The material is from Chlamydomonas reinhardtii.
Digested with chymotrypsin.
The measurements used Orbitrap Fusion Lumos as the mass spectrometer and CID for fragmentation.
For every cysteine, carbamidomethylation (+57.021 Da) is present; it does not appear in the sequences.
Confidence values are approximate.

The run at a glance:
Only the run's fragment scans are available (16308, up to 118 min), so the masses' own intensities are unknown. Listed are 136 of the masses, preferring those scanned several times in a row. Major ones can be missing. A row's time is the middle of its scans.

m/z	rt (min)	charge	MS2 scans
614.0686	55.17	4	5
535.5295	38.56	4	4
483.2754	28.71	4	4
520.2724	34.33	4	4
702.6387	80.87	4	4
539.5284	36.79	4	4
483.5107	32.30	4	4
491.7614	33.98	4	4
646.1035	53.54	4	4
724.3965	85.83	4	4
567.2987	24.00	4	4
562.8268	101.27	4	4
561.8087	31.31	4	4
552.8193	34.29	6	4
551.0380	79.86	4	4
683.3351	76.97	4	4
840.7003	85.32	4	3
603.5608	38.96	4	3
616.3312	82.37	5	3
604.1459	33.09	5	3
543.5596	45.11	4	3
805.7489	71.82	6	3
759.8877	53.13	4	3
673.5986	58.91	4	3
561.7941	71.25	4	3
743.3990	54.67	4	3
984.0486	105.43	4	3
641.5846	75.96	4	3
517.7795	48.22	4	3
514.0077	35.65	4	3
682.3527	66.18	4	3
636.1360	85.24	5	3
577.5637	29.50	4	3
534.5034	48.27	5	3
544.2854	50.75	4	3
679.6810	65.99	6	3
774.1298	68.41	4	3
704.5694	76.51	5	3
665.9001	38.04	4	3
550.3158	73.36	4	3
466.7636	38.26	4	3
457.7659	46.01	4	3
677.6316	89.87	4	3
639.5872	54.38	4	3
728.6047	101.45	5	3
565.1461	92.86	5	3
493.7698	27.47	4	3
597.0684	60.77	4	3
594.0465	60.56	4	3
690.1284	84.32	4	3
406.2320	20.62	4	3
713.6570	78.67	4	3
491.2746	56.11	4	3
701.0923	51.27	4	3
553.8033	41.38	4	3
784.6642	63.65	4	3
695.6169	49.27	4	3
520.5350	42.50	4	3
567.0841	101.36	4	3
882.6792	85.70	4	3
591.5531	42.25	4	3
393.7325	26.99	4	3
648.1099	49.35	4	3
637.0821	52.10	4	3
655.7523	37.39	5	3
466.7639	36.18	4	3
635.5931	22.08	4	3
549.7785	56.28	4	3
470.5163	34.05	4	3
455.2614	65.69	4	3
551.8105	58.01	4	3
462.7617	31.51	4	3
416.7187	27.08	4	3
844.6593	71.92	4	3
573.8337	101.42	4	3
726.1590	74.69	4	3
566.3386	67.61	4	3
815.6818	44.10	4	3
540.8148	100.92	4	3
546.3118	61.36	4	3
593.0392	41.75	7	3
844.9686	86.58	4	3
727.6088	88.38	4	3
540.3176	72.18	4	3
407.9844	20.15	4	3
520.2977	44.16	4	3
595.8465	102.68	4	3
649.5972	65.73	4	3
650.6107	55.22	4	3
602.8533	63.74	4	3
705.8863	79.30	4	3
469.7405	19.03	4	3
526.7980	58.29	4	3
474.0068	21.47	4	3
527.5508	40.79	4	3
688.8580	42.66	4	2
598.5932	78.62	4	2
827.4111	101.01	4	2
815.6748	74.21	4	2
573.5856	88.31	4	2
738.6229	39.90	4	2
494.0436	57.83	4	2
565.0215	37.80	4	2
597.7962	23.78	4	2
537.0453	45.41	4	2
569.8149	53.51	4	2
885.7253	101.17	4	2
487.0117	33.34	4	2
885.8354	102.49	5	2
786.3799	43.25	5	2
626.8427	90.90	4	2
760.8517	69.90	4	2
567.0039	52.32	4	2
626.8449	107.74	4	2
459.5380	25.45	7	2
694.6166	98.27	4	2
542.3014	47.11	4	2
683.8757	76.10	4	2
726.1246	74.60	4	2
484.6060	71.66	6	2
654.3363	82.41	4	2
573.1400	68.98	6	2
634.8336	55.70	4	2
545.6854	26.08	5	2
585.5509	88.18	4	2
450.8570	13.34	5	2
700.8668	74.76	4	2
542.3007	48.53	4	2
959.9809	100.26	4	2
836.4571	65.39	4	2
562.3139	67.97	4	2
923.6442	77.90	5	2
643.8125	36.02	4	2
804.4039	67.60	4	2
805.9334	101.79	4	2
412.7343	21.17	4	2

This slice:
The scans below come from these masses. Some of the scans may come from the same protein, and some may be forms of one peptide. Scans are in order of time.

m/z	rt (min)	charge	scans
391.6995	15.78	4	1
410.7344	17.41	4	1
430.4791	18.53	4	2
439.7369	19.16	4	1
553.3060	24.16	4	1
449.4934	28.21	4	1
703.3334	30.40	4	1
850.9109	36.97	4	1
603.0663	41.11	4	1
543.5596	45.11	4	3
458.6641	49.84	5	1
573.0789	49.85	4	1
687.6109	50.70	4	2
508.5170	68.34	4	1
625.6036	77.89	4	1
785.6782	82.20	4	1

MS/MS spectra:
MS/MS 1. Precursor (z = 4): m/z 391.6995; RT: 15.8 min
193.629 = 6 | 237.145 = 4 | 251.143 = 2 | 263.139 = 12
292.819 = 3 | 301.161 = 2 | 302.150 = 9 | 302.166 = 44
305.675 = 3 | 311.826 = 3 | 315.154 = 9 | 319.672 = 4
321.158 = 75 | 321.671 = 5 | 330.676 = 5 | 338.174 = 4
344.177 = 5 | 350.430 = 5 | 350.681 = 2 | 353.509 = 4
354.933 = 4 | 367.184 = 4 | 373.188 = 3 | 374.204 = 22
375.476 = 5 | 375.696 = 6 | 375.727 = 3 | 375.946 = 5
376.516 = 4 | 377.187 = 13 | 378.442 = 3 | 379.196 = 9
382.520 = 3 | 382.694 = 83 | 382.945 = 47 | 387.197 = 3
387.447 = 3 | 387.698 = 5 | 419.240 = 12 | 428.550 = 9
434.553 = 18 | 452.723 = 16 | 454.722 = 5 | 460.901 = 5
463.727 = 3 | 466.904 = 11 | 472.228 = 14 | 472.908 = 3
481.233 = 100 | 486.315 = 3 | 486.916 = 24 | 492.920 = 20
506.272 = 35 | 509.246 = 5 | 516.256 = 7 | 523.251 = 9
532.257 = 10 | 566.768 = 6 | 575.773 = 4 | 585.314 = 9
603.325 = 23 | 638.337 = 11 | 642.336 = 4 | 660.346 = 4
Annotation: 263.14 [y2]; 419.24 [y3]; 506.27 [y4]; 603.33 [y5]; 302.17 [y5²⁺]; 660.35 [y6]; 330.68 [y6²⁺]; 463.73 [y8²⁺]; 532.26 [y9²⁺]; 575.77 [y10²⁺]; 492.92 [y13³⁺]; 301.16 [b3]; 251.14 [b5²⁺]; 638.34 [b6]; 319.67 [b6²⁺]; 452.72 [b8²⁺]; 302.15 [b8³⁺]; 481.23 [b9²⁺]; 321.16 [b9³⁺]; 353.51 [b10³⁺]; 382.52 [b11³⁺]; 434.55 [b12³⁺]; 466.90 [b13³⁺]; 585.31 [y5-H2O]; 642.34 [y6-H2O]; 321.67 [y6-H2O²⁺]; 454.72 [y8-H2O²⁺]; 523.25 [y9-H2O²⁺]; 566.77 [y10-H2O²⁺]; 379.20 [b7-H2O²⁺]; 472.23 [b9-H2O²⁺]; 387.20 [precursor-H2O⁴⁺]; 387.45 [precursor-NH3⁴⁺]
Assignment: SGRISHHEGPSRPF
Confidence: 0.99

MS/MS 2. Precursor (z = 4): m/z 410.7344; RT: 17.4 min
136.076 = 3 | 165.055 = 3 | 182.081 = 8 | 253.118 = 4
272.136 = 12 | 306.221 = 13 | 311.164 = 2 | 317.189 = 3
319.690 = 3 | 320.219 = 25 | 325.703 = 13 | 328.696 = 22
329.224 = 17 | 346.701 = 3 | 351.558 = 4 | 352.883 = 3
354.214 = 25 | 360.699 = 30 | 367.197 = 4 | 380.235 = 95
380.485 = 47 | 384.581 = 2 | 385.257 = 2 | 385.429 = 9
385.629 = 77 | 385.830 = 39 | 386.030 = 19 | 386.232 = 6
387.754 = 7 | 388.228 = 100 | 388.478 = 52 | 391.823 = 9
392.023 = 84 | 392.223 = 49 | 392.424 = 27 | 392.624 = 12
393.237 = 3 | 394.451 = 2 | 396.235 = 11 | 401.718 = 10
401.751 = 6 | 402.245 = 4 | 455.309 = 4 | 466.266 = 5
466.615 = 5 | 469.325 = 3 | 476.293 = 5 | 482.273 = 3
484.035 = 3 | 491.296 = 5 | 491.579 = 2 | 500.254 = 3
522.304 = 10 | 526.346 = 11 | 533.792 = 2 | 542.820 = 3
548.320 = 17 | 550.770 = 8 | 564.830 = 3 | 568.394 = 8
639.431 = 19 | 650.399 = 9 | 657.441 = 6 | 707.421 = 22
Annotation: 182.08 [y1]; 367.20 [y3]; 466.27 [y4]; 354.21 [y6²⁺]; 482.27 [y8²⁺]; 319.69 [y10⁴⁺]; 392.22 [b9³⁺]; 136.08 [immonium Y]
Assignment: [Gln->pyro-Glu]-QRPRRQQQLVGKY
Confidence: 0.30

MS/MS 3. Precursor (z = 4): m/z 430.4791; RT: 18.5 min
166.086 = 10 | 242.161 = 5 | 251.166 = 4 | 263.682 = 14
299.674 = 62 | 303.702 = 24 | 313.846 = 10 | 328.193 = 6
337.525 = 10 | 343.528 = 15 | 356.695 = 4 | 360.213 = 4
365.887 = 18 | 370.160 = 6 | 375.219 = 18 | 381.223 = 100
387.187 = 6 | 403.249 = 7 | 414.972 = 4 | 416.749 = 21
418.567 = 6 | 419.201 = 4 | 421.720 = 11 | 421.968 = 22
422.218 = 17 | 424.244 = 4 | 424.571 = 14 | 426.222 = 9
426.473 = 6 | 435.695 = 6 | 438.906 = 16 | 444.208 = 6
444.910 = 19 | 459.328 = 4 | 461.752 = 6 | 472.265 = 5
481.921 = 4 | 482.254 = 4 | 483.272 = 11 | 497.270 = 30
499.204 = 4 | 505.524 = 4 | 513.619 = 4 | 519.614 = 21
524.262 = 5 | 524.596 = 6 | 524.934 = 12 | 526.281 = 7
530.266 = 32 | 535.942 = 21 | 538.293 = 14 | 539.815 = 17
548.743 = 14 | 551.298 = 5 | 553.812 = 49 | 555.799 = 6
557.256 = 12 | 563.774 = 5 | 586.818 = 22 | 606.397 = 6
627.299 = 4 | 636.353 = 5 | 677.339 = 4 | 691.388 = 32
Annotation: 459.33 [y4]; 606.40 [y5]; 303.70 [y5²⁺]; 416.75 [y7²⁺]; 538.29 [y9²⁺]; 444.91 [y11³⁺]; 387.19 [b3]; 444.21 [b7²⁺]; 557.26 [b9²⁺]; 472.27 [y8-H2O²⁺]; 370.16 [b3-NH3]; 499.20 [b4-NH3]; 627.30 [b5-NH3]; 435.70 [b7-NH3²⁺]; 548.74 [b9-NH3²⁺]; 426.22 [precursor-NH3⁴⁺]; 426.47 [precursor-NH3⁴⁺ M+1]
Assignment: KEEEKNEPEFAKKL
Confidence: 0.90

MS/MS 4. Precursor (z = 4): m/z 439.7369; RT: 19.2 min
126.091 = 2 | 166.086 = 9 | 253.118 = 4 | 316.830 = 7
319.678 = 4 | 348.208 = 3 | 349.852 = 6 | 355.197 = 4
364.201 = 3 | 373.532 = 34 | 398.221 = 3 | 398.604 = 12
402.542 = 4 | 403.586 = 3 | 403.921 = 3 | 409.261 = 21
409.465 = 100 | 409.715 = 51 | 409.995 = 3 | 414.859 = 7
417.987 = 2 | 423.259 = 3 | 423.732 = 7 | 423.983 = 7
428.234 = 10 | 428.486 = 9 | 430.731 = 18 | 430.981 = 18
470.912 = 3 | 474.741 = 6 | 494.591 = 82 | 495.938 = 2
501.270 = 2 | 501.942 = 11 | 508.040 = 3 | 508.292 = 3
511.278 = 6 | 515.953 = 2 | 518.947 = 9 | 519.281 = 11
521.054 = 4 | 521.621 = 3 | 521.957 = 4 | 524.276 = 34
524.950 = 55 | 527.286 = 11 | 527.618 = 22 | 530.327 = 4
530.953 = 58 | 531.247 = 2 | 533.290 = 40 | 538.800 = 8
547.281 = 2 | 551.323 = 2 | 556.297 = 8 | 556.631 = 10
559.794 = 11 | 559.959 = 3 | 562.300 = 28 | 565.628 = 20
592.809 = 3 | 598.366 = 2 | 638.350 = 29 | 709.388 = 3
Annotation: 166.09 [y1]; 253.12 [y2]; 551.32 [y5]; 638.35 [y6]; 319.68 [y6²⁺]; 709.39 [y7]; 355.20 [y7²⁺]; 533.29 [y15³⁺]; 562.30 [y16³⁺]; 474.74 [b9²⁺]; 316.83 [b9³⁺]; 524.28 [b10²⁺]; 349.85 [b10³⁺]; 559.79 [b11²⁺]; 373.53 [b11³⁺]; 402.54 [b12³⁺]; 501.94 [b15³⁺]; 530.95 [b16³⁺]
Assignment: ASGARHRPDVASKVASF
Confidence: 0.99

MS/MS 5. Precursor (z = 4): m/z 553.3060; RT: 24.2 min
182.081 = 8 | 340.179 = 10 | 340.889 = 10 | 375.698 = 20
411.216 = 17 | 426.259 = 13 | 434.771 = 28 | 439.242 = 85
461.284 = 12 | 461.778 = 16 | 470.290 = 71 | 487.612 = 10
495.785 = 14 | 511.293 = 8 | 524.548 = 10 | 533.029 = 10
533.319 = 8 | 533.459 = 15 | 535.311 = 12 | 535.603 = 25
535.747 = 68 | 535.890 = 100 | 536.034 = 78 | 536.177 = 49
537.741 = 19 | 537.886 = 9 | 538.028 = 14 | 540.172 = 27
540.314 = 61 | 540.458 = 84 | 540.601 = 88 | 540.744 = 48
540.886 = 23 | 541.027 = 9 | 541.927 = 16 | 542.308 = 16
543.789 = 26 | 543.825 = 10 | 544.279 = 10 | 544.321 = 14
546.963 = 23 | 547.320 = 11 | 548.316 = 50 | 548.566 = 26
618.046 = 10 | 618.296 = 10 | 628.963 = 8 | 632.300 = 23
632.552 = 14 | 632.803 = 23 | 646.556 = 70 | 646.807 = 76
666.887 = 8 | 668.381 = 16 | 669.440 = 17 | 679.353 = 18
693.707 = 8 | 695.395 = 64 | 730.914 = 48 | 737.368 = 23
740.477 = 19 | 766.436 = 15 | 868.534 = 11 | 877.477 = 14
Annotation: 666.89 [y12²⁺]; 695.40 [y13²⁺]; 730.91 [y14²⁺]; 487.61 [y14³⁺]; 766.44 [y15²⁺]; 511.29 [y15³⁺]; 679.35 [b7]; 340.18 [b7²⁺]; 375.70 [b8²⁺]; 411.22 [b9²⁺]; 693.71 [b21³⁺]
Assignment: AHIASQAAAGATPAVKERYGKL
Confidence: 0.60

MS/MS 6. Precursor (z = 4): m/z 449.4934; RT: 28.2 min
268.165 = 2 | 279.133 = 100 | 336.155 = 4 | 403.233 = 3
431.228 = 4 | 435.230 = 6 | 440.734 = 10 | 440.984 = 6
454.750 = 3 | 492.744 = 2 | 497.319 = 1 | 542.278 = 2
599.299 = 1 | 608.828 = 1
Annotation: 435.23 [y7²⁺]; 492.74 [y8²⁺]; 542.28 [y9²⁺]; 599.30 [y10²⁺]; 497.32 [b4]; 403.23 [y7-CH4SO²⁺]; 454.75 [b8-H2O²⁺]
Assignment: RLLNTNVDGKNKIM[Oxidation]Y
Confidence: 0.90

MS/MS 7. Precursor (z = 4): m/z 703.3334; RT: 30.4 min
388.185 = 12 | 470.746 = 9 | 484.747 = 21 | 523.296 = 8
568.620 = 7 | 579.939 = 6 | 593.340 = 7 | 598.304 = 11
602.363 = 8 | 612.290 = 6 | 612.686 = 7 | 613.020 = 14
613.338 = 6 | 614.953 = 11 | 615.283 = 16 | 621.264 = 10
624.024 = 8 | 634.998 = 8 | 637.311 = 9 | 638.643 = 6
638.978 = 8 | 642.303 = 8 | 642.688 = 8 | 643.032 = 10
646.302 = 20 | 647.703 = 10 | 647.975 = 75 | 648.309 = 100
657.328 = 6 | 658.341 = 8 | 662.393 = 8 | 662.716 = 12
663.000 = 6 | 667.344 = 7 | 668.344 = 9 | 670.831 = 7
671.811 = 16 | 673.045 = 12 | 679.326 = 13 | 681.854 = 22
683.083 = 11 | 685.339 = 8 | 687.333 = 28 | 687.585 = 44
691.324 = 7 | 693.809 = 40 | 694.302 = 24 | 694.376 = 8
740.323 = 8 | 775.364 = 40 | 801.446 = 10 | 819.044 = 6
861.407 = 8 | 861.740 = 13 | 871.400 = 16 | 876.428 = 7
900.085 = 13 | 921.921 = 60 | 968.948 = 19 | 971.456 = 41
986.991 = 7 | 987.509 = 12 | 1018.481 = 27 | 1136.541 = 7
Annotation: 775.36 [y6]; 388.19 [y6²⁺]; 871.40 [y15²⁺]; 921.92 [y16²⁺]; 614.95 [y16³⁺]; 971.46 [y17²⁺]; 647.98 [y17³⁺]; 861.41 [y22³⁺]; 593.34 [b5]; 484.75 [b8²⁺]; 579.94 [b15³⁺]; 968.95 [b17²⁺]; 646.30 [b17³⁺]; 1018.48 [b18²⁺]; 679.33 [b18³⁺]; 687.33 [precursor-CH4SO⁴⁺]; 615.28 [y16³⁺ M+1]; 648.31 [y17³⁺ M+1]; 687.59 [precursor-CH4SO⁴⁺ M+1]; 861.74 [y22³⁺ M+1]
Assignment: LDKVHM[Oxidation]EVTSAM[Oxidation]PHEAQVPECEKL
Confidence: 0.90

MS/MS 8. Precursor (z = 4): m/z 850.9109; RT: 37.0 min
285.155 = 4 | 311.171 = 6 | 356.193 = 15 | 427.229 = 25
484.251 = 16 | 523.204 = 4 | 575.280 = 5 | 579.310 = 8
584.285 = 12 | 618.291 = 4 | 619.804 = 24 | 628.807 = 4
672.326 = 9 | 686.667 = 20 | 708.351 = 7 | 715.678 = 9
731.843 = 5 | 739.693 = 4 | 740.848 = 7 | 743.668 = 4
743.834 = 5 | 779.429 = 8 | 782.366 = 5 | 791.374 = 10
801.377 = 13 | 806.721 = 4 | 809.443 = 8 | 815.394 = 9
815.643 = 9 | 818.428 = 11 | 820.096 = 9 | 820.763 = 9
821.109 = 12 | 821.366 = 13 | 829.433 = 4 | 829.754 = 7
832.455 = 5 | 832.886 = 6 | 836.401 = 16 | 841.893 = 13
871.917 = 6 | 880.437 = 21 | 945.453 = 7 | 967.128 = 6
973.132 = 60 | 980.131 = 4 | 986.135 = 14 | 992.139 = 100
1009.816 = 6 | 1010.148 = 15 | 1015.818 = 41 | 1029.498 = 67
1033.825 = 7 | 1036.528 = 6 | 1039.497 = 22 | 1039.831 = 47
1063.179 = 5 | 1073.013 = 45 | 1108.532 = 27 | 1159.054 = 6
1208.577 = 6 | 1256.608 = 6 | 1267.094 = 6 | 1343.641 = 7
Annotation: 836.40 [y17²⁺]; 871.92 [y18²⁺]; 945.45 [y19²⁺]; 1029.50 [y21²⁺]; 686.67 [y21³⁺]; 1073.01 [y22²⁺]; 715.68 [y22³⁺]; 1108.53 [y23²⁺]; 1159.05 [y24²⁺]; 806.72 [y25³⁺]; 1267.09 [y26²⁺]; 973.13 [y30³⁺]; 992.14 [y31³⁺]; 1015.82 [y32³⁺]; 1039.50 [y33³⁺]; 1063.18 [y34³⁺]; 815.39 [y35⁴⁺]; 285.16 [b4]; 356.19 [b5]; 427.23 [b6]; 484.25 [b7]; 1256.61 [b15]; 1343.64 [b16]; 815.64 [y35⁴⁺ M+1]; 1039.83 [y33³⁺ M+1]
Assignment: AAAAAAGPSTVDTTASPAFAGASSSGASSSERKGEKF
Confidence: 0.90

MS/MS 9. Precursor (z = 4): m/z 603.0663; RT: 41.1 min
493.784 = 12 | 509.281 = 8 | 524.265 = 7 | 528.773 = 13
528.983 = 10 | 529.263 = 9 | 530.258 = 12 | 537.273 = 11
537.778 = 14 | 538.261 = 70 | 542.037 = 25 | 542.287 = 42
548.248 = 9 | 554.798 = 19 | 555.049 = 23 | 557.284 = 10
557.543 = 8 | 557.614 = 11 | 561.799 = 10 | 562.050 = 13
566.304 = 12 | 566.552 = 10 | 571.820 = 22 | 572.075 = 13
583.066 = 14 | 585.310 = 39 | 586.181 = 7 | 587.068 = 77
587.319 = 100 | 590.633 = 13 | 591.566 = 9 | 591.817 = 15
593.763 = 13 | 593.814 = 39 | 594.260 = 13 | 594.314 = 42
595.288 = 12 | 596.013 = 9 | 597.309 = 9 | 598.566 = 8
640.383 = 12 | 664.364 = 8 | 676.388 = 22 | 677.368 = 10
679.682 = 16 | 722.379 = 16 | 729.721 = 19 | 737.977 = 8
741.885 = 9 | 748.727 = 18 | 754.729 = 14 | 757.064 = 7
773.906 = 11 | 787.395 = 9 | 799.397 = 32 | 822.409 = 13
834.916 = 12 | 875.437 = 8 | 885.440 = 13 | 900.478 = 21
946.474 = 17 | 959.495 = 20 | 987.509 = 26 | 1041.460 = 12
Annotation: 677.37 [y12²⁺]; 741.89 [y13²⁺]; 799.40 [y14²⁺]; 834.92 [y15²⁺]; 885.44 [y16²⁺]; 590.63 [y16³⁺]; 679.68 [y19³⁺]; 722.38 [y20³⁺]; 542.04 [y20⁴⁺]; 754.73 [y21³⁺]; 566.30 [y21⁴⁺]; 640.38 [b6]; 528.77 [b10²⁺]; 729.72 [b20³⁺]; 748.73 [b21³⁺]; 587.07 [precursor-CH4SO⁴⁺]; 598.57 [precursor-H2O⁴⁺]; 542.29 [y20⁴⁺ M+1]; 566.55 [y21⁴⁺ M+1]; 587.32 [precursor-CH4SO⁴⁺ M+1]
Assignment: FPKPAVTADEAKKSVNKEM[Oxidation]VGF
Confidence: 0.90

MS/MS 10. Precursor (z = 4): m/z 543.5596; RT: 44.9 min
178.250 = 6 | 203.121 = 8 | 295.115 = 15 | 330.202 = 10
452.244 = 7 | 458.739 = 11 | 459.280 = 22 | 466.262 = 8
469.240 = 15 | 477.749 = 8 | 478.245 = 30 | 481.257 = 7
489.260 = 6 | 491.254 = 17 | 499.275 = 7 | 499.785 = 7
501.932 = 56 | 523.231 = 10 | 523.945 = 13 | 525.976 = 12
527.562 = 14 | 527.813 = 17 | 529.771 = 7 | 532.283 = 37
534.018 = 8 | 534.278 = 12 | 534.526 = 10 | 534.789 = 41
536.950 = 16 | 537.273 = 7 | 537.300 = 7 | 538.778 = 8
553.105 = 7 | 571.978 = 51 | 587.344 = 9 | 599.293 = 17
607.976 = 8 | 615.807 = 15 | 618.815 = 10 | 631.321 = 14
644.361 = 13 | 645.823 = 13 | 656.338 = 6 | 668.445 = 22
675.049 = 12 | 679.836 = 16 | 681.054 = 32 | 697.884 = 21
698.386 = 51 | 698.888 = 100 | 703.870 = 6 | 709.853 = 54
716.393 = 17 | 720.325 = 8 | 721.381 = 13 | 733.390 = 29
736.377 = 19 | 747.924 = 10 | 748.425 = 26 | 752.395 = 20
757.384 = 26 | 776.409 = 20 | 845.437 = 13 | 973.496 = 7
Annotation: 466.26 [y8²⁺]; 618.82 [y11²⁺]; 703.87 [y13²⁺]; 752.40 [y14²⁺]; 501.93 [y14³⁺]; 668.45 [b7]; 527.56 [precursor-CH4SO⁴⁺]; 527.81 [precursor-CH4SO⁴⁺ M+1]
Assignment: GAIKKAVPGLSAM[Oxidation]ADKLSREL
Confidence: 0.60

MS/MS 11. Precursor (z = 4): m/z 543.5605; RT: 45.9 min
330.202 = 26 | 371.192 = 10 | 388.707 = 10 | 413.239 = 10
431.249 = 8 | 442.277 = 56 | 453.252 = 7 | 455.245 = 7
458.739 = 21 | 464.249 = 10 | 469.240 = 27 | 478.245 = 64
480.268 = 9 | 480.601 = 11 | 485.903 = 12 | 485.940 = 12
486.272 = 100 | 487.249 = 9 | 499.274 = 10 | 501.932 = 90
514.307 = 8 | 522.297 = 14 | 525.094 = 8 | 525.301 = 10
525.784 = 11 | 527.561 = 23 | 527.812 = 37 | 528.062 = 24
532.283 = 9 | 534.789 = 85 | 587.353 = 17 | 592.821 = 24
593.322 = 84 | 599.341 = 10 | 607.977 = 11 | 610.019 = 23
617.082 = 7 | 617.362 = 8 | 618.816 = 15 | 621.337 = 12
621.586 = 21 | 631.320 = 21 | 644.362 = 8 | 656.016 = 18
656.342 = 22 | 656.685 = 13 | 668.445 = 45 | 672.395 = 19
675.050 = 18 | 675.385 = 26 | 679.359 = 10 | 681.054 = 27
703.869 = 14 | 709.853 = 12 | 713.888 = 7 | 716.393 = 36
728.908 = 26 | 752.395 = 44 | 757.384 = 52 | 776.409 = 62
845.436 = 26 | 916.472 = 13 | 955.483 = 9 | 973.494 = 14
Annotation: 617.36 [y5]; 618.82 [y11²⁺]; 703.87 [y13²⁺]; 752.40 [y14²⁺]; 501.93 [y14³⁺]; 668.45 [b7]; 713.89 [b15²⁺]; 486.27 [y4-H2O]; 487.25 [y4-NH3]; 527.56 [precursor-CH4SO⁴⁺]; 527.81 [precursor-CH4SO⁴⁺ M+1]; 528.06 [precursor-CH4SO⁴⁺ M+2]
Assignment: GAIKKAVPGLSAM[Oxidation]ADKLSREL
Confidence: 0.90

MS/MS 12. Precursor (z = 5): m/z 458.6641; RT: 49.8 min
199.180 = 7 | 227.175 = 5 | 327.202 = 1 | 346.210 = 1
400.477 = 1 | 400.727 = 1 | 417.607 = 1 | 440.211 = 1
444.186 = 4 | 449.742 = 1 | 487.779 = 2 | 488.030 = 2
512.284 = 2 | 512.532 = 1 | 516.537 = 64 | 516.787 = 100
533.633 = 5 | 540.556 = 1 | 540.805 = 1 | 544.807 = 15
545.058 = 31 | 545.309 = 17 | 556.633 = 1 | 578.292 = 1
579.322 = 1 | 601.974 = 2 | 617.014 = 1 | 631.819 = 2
Annotation: 533.63 [y15³⁺]; 579.32 [y16³⁺]; 617.01 [y17³⁺]; 227.18 [b2]; 346.21 [b6²⁺]; 199.18 [a2]
Assignment: IIDVLHPGRANVSKSELAEKL
Confidence: 0.60

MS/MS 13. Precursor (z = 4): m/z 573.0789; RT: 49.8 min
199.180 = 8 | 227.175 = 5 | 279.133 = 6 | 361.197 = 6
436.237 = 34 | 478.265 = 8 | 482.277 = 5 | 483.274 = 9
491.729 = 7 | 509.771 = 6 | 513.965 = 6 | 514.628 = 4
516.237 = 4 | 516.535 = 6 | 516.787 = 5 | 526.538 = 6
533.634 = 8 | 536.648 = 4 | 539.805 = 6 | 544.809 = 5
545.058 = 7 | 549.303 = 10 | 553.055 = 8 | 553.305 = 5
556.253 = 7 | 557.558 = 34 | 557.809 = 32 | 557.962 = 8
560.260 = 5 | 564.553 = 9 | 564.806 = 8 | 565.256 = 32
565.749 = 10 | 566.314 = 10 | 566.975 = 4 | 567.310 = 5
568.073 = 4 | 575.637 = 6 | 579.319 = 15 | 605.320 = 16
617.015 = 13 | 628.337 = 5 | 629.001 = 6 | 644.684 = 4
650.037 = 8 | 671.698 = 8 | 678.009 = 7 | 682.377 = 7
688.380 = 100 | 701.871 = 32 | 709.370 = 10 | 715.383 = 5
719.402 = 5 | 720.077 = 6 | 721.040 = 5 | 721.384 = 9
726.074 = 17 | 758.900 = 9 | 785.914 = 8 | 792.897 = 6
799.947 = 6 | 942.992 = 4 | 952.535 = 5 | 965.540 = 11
Annotation: 482.28 [y13³⁺]; 799.95 [y15²⁺]; 533.63 [y15³⁺]; 579.32 [y16³⁺]; 617.02 [y17³⁺]; 650.04 [y18³⁺]; 688.38 [y19³⁺]; 516.54 [y19⁴⁺]; 726.07 [y20³⁺]; 544.81 [y20⁴⁺]; 227.18 [b2]; 720.08 [b20³⁺]; 965.54 [y18-H2O²⁺]; 199.18 [a2]; 516.79 [y19⁴⁺ M+1]; 545.06 [y20⁴⁺ M+1]
Assignment: IIDVLHPGRANVSKSELAEKL
Confidence: 0.90

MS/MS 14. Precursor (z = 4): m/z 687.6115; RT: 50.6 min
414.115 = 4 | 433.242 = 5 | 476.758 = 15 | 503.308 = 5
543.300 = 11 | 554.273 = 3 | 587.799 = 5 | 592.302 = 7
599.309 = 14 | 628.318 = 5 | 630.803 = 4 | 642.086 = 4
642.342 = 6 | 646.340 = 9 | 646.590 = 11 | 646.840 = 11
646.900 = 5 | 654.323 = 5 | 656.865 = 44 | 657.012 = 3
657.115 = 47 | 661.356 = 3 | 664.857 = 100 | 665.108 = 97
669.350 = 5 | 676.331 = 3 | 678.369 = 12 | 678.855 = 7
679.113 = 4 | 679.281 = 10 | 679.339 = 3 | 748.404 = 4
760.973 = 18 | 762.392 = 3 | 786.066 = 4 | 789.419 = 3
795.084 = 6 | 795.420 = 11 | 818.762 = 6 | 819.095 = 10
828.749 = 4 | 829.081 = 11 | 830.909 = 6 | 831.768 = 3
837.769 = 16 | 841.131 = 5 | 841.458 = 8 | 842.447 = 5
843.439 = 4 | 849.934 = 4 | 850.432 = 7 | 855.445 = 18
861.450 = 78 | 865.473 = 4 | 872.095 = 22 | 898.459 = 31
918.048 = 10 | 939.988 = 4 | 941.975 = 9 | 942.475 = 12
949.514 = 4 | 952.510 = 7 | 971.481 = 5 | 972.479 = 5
Annotation: 849.93 [y15²⁺]; 898.46 [y16²⁺]; 599.31 [y16³⁺]; 941.98 [y17²⁺]; 628.32 [y17³⁺]; 865.47 [b9]; 433.24 [b9²⁺]; 952.51 [b10]; 476.76 [b10²⁺]; 795.08 [b22³⁺]; 818.76 [b23³⁺]; 837.77 [b24³⁺]; 861.45 [b25³⁺]; 795.42 [b22³⁺ M+1]; 819.10 [b23³⁺ M+1]; 850.43 [y15²⁺ M+1]; 942.48 [y17²⁺ M+1]
Assignment: LGKPVPDSASPPPKPSWVREEQAGAF
Confidence: 0.85

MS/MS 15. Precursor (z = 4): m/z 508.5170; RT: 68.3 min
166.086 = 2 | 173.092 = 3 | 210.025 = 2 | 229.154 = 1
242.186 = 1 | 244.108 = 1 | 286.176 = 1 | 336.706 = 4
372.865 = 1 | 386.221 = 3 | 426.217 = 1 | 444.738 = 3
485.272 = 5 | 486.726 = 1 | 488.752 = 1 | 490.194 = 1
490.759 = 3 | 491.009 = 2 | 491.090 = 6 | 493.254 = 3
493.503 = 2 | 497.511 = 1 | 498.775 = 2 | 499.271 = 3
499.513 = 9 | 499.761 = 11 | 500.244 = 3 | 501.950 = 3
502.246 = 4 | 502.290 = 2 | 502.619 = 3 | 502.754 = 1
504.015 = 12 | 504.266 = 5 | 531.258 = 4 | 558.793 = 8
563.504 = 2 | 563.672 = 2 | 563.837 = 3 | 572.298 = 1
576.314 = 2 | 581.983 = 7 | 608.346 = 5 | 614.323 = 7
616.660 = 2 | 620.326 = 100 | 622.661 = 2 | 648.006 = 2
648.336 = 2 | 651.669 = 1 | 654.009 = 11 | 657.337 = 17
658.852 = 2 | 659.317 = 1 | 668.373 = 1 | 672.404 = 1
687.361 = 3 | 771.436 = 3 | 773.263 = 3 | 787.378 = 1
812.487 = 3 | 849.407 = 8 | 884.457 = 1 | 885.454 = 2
Annotation: 166.09 [y1]; 444.74 [y7²⁺]; 502.25 [y8²⁺]; 558.79 [y9²⁺]; 372.87 [y9³⁺]; 658.85 [y11²⁺]; 687.36 [y12²⁺]; 581.98 [y15³⁺]; 620.33 [y16³⁺]; 654.01 [y17³⁺]; 490.76 [y17⁴⁺]; 173.09 [b2]; 572.30 [b11²⁺]; 622.66 [b17³⁺]; 504.02 [precursor-H2O⁴⁺]; 504.27 [precursor-NH3⁴⁺]; 242.19 [internal KI]; 491.01 [y17⁴⁺ M+1]
Assignment: ATDEKIGSLLDQSITRHF
Confidence: 0.99

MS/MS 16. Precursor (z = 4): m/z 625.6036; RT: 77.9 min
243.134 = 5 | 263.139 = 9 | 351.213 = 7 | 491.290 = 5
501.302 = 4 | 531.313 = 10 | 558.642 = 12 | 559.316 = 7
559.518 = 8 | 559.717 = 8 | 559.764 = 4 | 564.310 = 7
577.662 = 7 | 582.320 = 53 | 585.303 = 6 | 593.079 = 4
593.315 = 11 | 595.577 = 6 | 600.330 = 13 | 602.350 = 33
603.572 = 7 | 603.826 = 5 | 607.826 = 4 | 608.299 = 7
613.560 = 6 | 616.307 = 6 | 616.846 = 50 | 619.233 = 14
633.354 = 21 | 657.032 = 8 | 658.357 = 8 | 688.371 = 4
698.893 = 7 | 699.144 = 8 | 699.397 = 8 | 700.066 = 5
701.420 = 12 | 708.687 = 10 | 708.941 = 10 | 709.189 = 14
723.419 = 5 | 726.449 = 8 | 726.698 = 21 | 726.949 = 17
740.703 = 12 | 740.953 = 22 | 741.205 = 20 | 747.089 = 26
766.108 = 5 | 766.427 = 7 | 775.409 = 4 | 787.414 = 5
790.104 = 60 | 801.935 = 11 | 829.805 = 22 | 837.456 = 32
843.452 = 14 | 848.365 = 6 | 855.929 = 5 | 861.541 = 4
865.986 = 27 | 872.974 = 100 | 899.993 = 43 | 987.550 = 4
Annotation: 531.31 [y5]; 602.35 [y6]; 701.42 [y7]; 351.21 [y7²⁺]; 843.45 [b19²⁺]; 899.99 [b20²⁺]; 600.33 [b20³⁺]; 633.35 [b21³⁺]; 657.03 [b22³⁺]; 747.09 [b25³⁺]; 790.10 [b26³⁺]; 243.13 [y2-H2O]
Assignment: GFGAAGVQDGKLVKAASAGLVAKAAEL
Confidence: 0.90

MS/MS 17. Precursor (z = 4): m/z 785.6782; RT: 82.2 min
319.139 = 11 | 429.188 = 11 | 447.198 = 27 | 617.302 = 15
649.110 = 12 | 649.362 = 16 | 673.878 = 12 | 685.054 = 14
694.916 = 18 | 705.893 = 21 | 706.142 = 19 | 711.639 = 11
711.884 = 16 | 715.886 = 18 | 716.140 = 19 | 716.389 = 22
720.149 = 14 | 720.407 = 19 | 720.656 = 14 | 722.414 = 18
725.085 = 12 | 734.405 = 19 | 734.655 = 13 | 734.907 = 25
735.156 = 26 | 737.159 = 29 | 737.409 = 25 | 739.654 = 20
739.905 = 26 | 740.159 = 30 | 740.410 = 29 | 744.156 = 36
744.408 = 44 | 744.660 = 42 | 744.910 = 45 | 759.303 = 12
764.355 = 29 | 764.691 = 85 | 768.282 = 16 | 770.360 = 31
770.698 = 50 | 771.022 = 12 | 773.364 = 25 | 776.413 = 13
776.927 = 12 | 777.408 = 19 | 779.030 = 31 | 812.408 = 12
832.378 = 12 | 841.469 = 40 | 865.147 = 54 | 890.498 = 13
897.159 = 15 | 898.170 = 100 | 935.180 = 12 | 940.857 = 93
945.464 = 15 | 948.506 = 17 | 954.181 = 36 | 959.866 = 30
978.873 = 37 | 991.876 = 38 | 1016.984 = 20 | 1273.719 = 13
Annotation: 319.14 [y3]; 447.20 [y4]; 617.30 [y6]; 720.41 [b15²⁺]; 722.41 [b23³⁺]; 841.47 [b27³⁺]; 865.15 [b28³⁺]; 898.17 [b29³⁺]; 940.86 [b30³⁺]; 959.87 [b31³⁺]; 978.87 [b32³⁺]; 429.19 [y4-H2O]
Assignment: AVKADAGTVKALADKAKAGVADLSAAQAVQGGW via the M+1 peak
Confidence: 0.90

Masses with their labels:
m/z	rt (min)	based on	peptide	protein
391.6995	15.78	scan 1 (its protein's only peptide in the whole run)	SGRISHHEGPSRPF	Uncharacterized protein (A8I017) (rests on one peptide)
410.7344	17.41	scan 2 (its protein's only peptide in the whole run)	[Gln->pyro-Glu]-QRPRRQQQLVGKY (only a guess)	SET domain-containing protein (A0A2K3DP74), if the peptide is right (rests on one peptide)
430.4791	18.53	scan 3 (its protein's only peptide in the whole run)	KEEEKNEPEFAKKL	Phosphoglycerate kinase, chloroplastic (P41758) (rests on one peptide)
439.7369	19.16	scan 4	ASGARHRPDVASKVASF	Uncharacterized protein (A8J4Z4)
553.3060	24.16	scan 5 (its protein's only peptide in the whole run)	AHIASQAAAGATPAVKERYGKL (uncertain)	Vacuolar protein sorting-associated protein 35 (A0A2K3E6N4), if the peptide is right (rests on one peptide)
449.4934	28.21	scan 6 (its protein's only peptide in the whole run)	RLLNTNVDGKNKIM[Oxidation]Y	RPS18 (rests on one peptide)
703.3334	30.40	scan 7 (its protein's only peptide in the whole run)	LDKVHM[Oxidation]EVTSAM[Oxidation]PHEAQVPECEKL	Apple domain-containing protein (A0A2K3DEP4) (rests on one peptide)
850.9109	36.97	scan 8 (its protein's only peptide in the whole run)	AAAAAAGPSTVDTTASPAFAGASSSGASSSERKGEKF	Protein TIC 40, chloroplastic (A0A2K3D2S0) (rests on one peptide)
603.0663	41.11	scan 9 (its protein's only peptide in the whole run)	FPKPAVTADEAKKSVNKEM[Oxidation]VGF	Uncharacterized protein (A0A2K3D591) (rests on one peptide)
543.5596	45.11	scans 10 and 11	GAIKKAVPGLSAM[Oxidation]ADKLSREL	Uncharacterized protein (A8J4Z4)
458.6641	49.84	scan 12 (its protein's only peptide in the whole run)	IIDVLHPGRANVSKSELAEKL (uncertain)	40S ribosomal protein S24 (A8I0I1), if the peptide is right (rests on one peptide)
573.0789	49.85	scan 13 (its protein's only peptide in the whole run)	IIDVLHPGRANVSKSELAEKL	40S ribosomal protein S24 (A8I0I1) (rests on one peptide)
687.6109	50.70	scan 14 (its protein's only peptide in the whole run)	LGKPVPDSASPPPKPSWVREEQAGAF	DHC1B (rests on one peptide)
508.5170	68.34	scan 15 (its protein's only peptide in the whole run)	ATDEKIGSLLDQSITRHF	GLN1 (rests on one peptide)
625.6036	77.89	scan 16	GFGAAGVQDGKLVKAASAGLVAKAAEL	Uncharacterized protein (A8J4Z4)
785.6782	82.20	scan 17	AVKADAGTVKALADKAKAGVADLSAAQAVQGGW via the M+1 peak	Uncharacterized protein (A8J4Z4)

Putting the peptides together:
- Scans 4, 11, 16 and 17: 4 peptides of Uncharacterized protein (CHLRE_09g415550v5, A8J4Z4). These scans cover residues 180-206, 258-290, 379-395 and 474-494 of its 494 residues. Scan 10 may belong here too.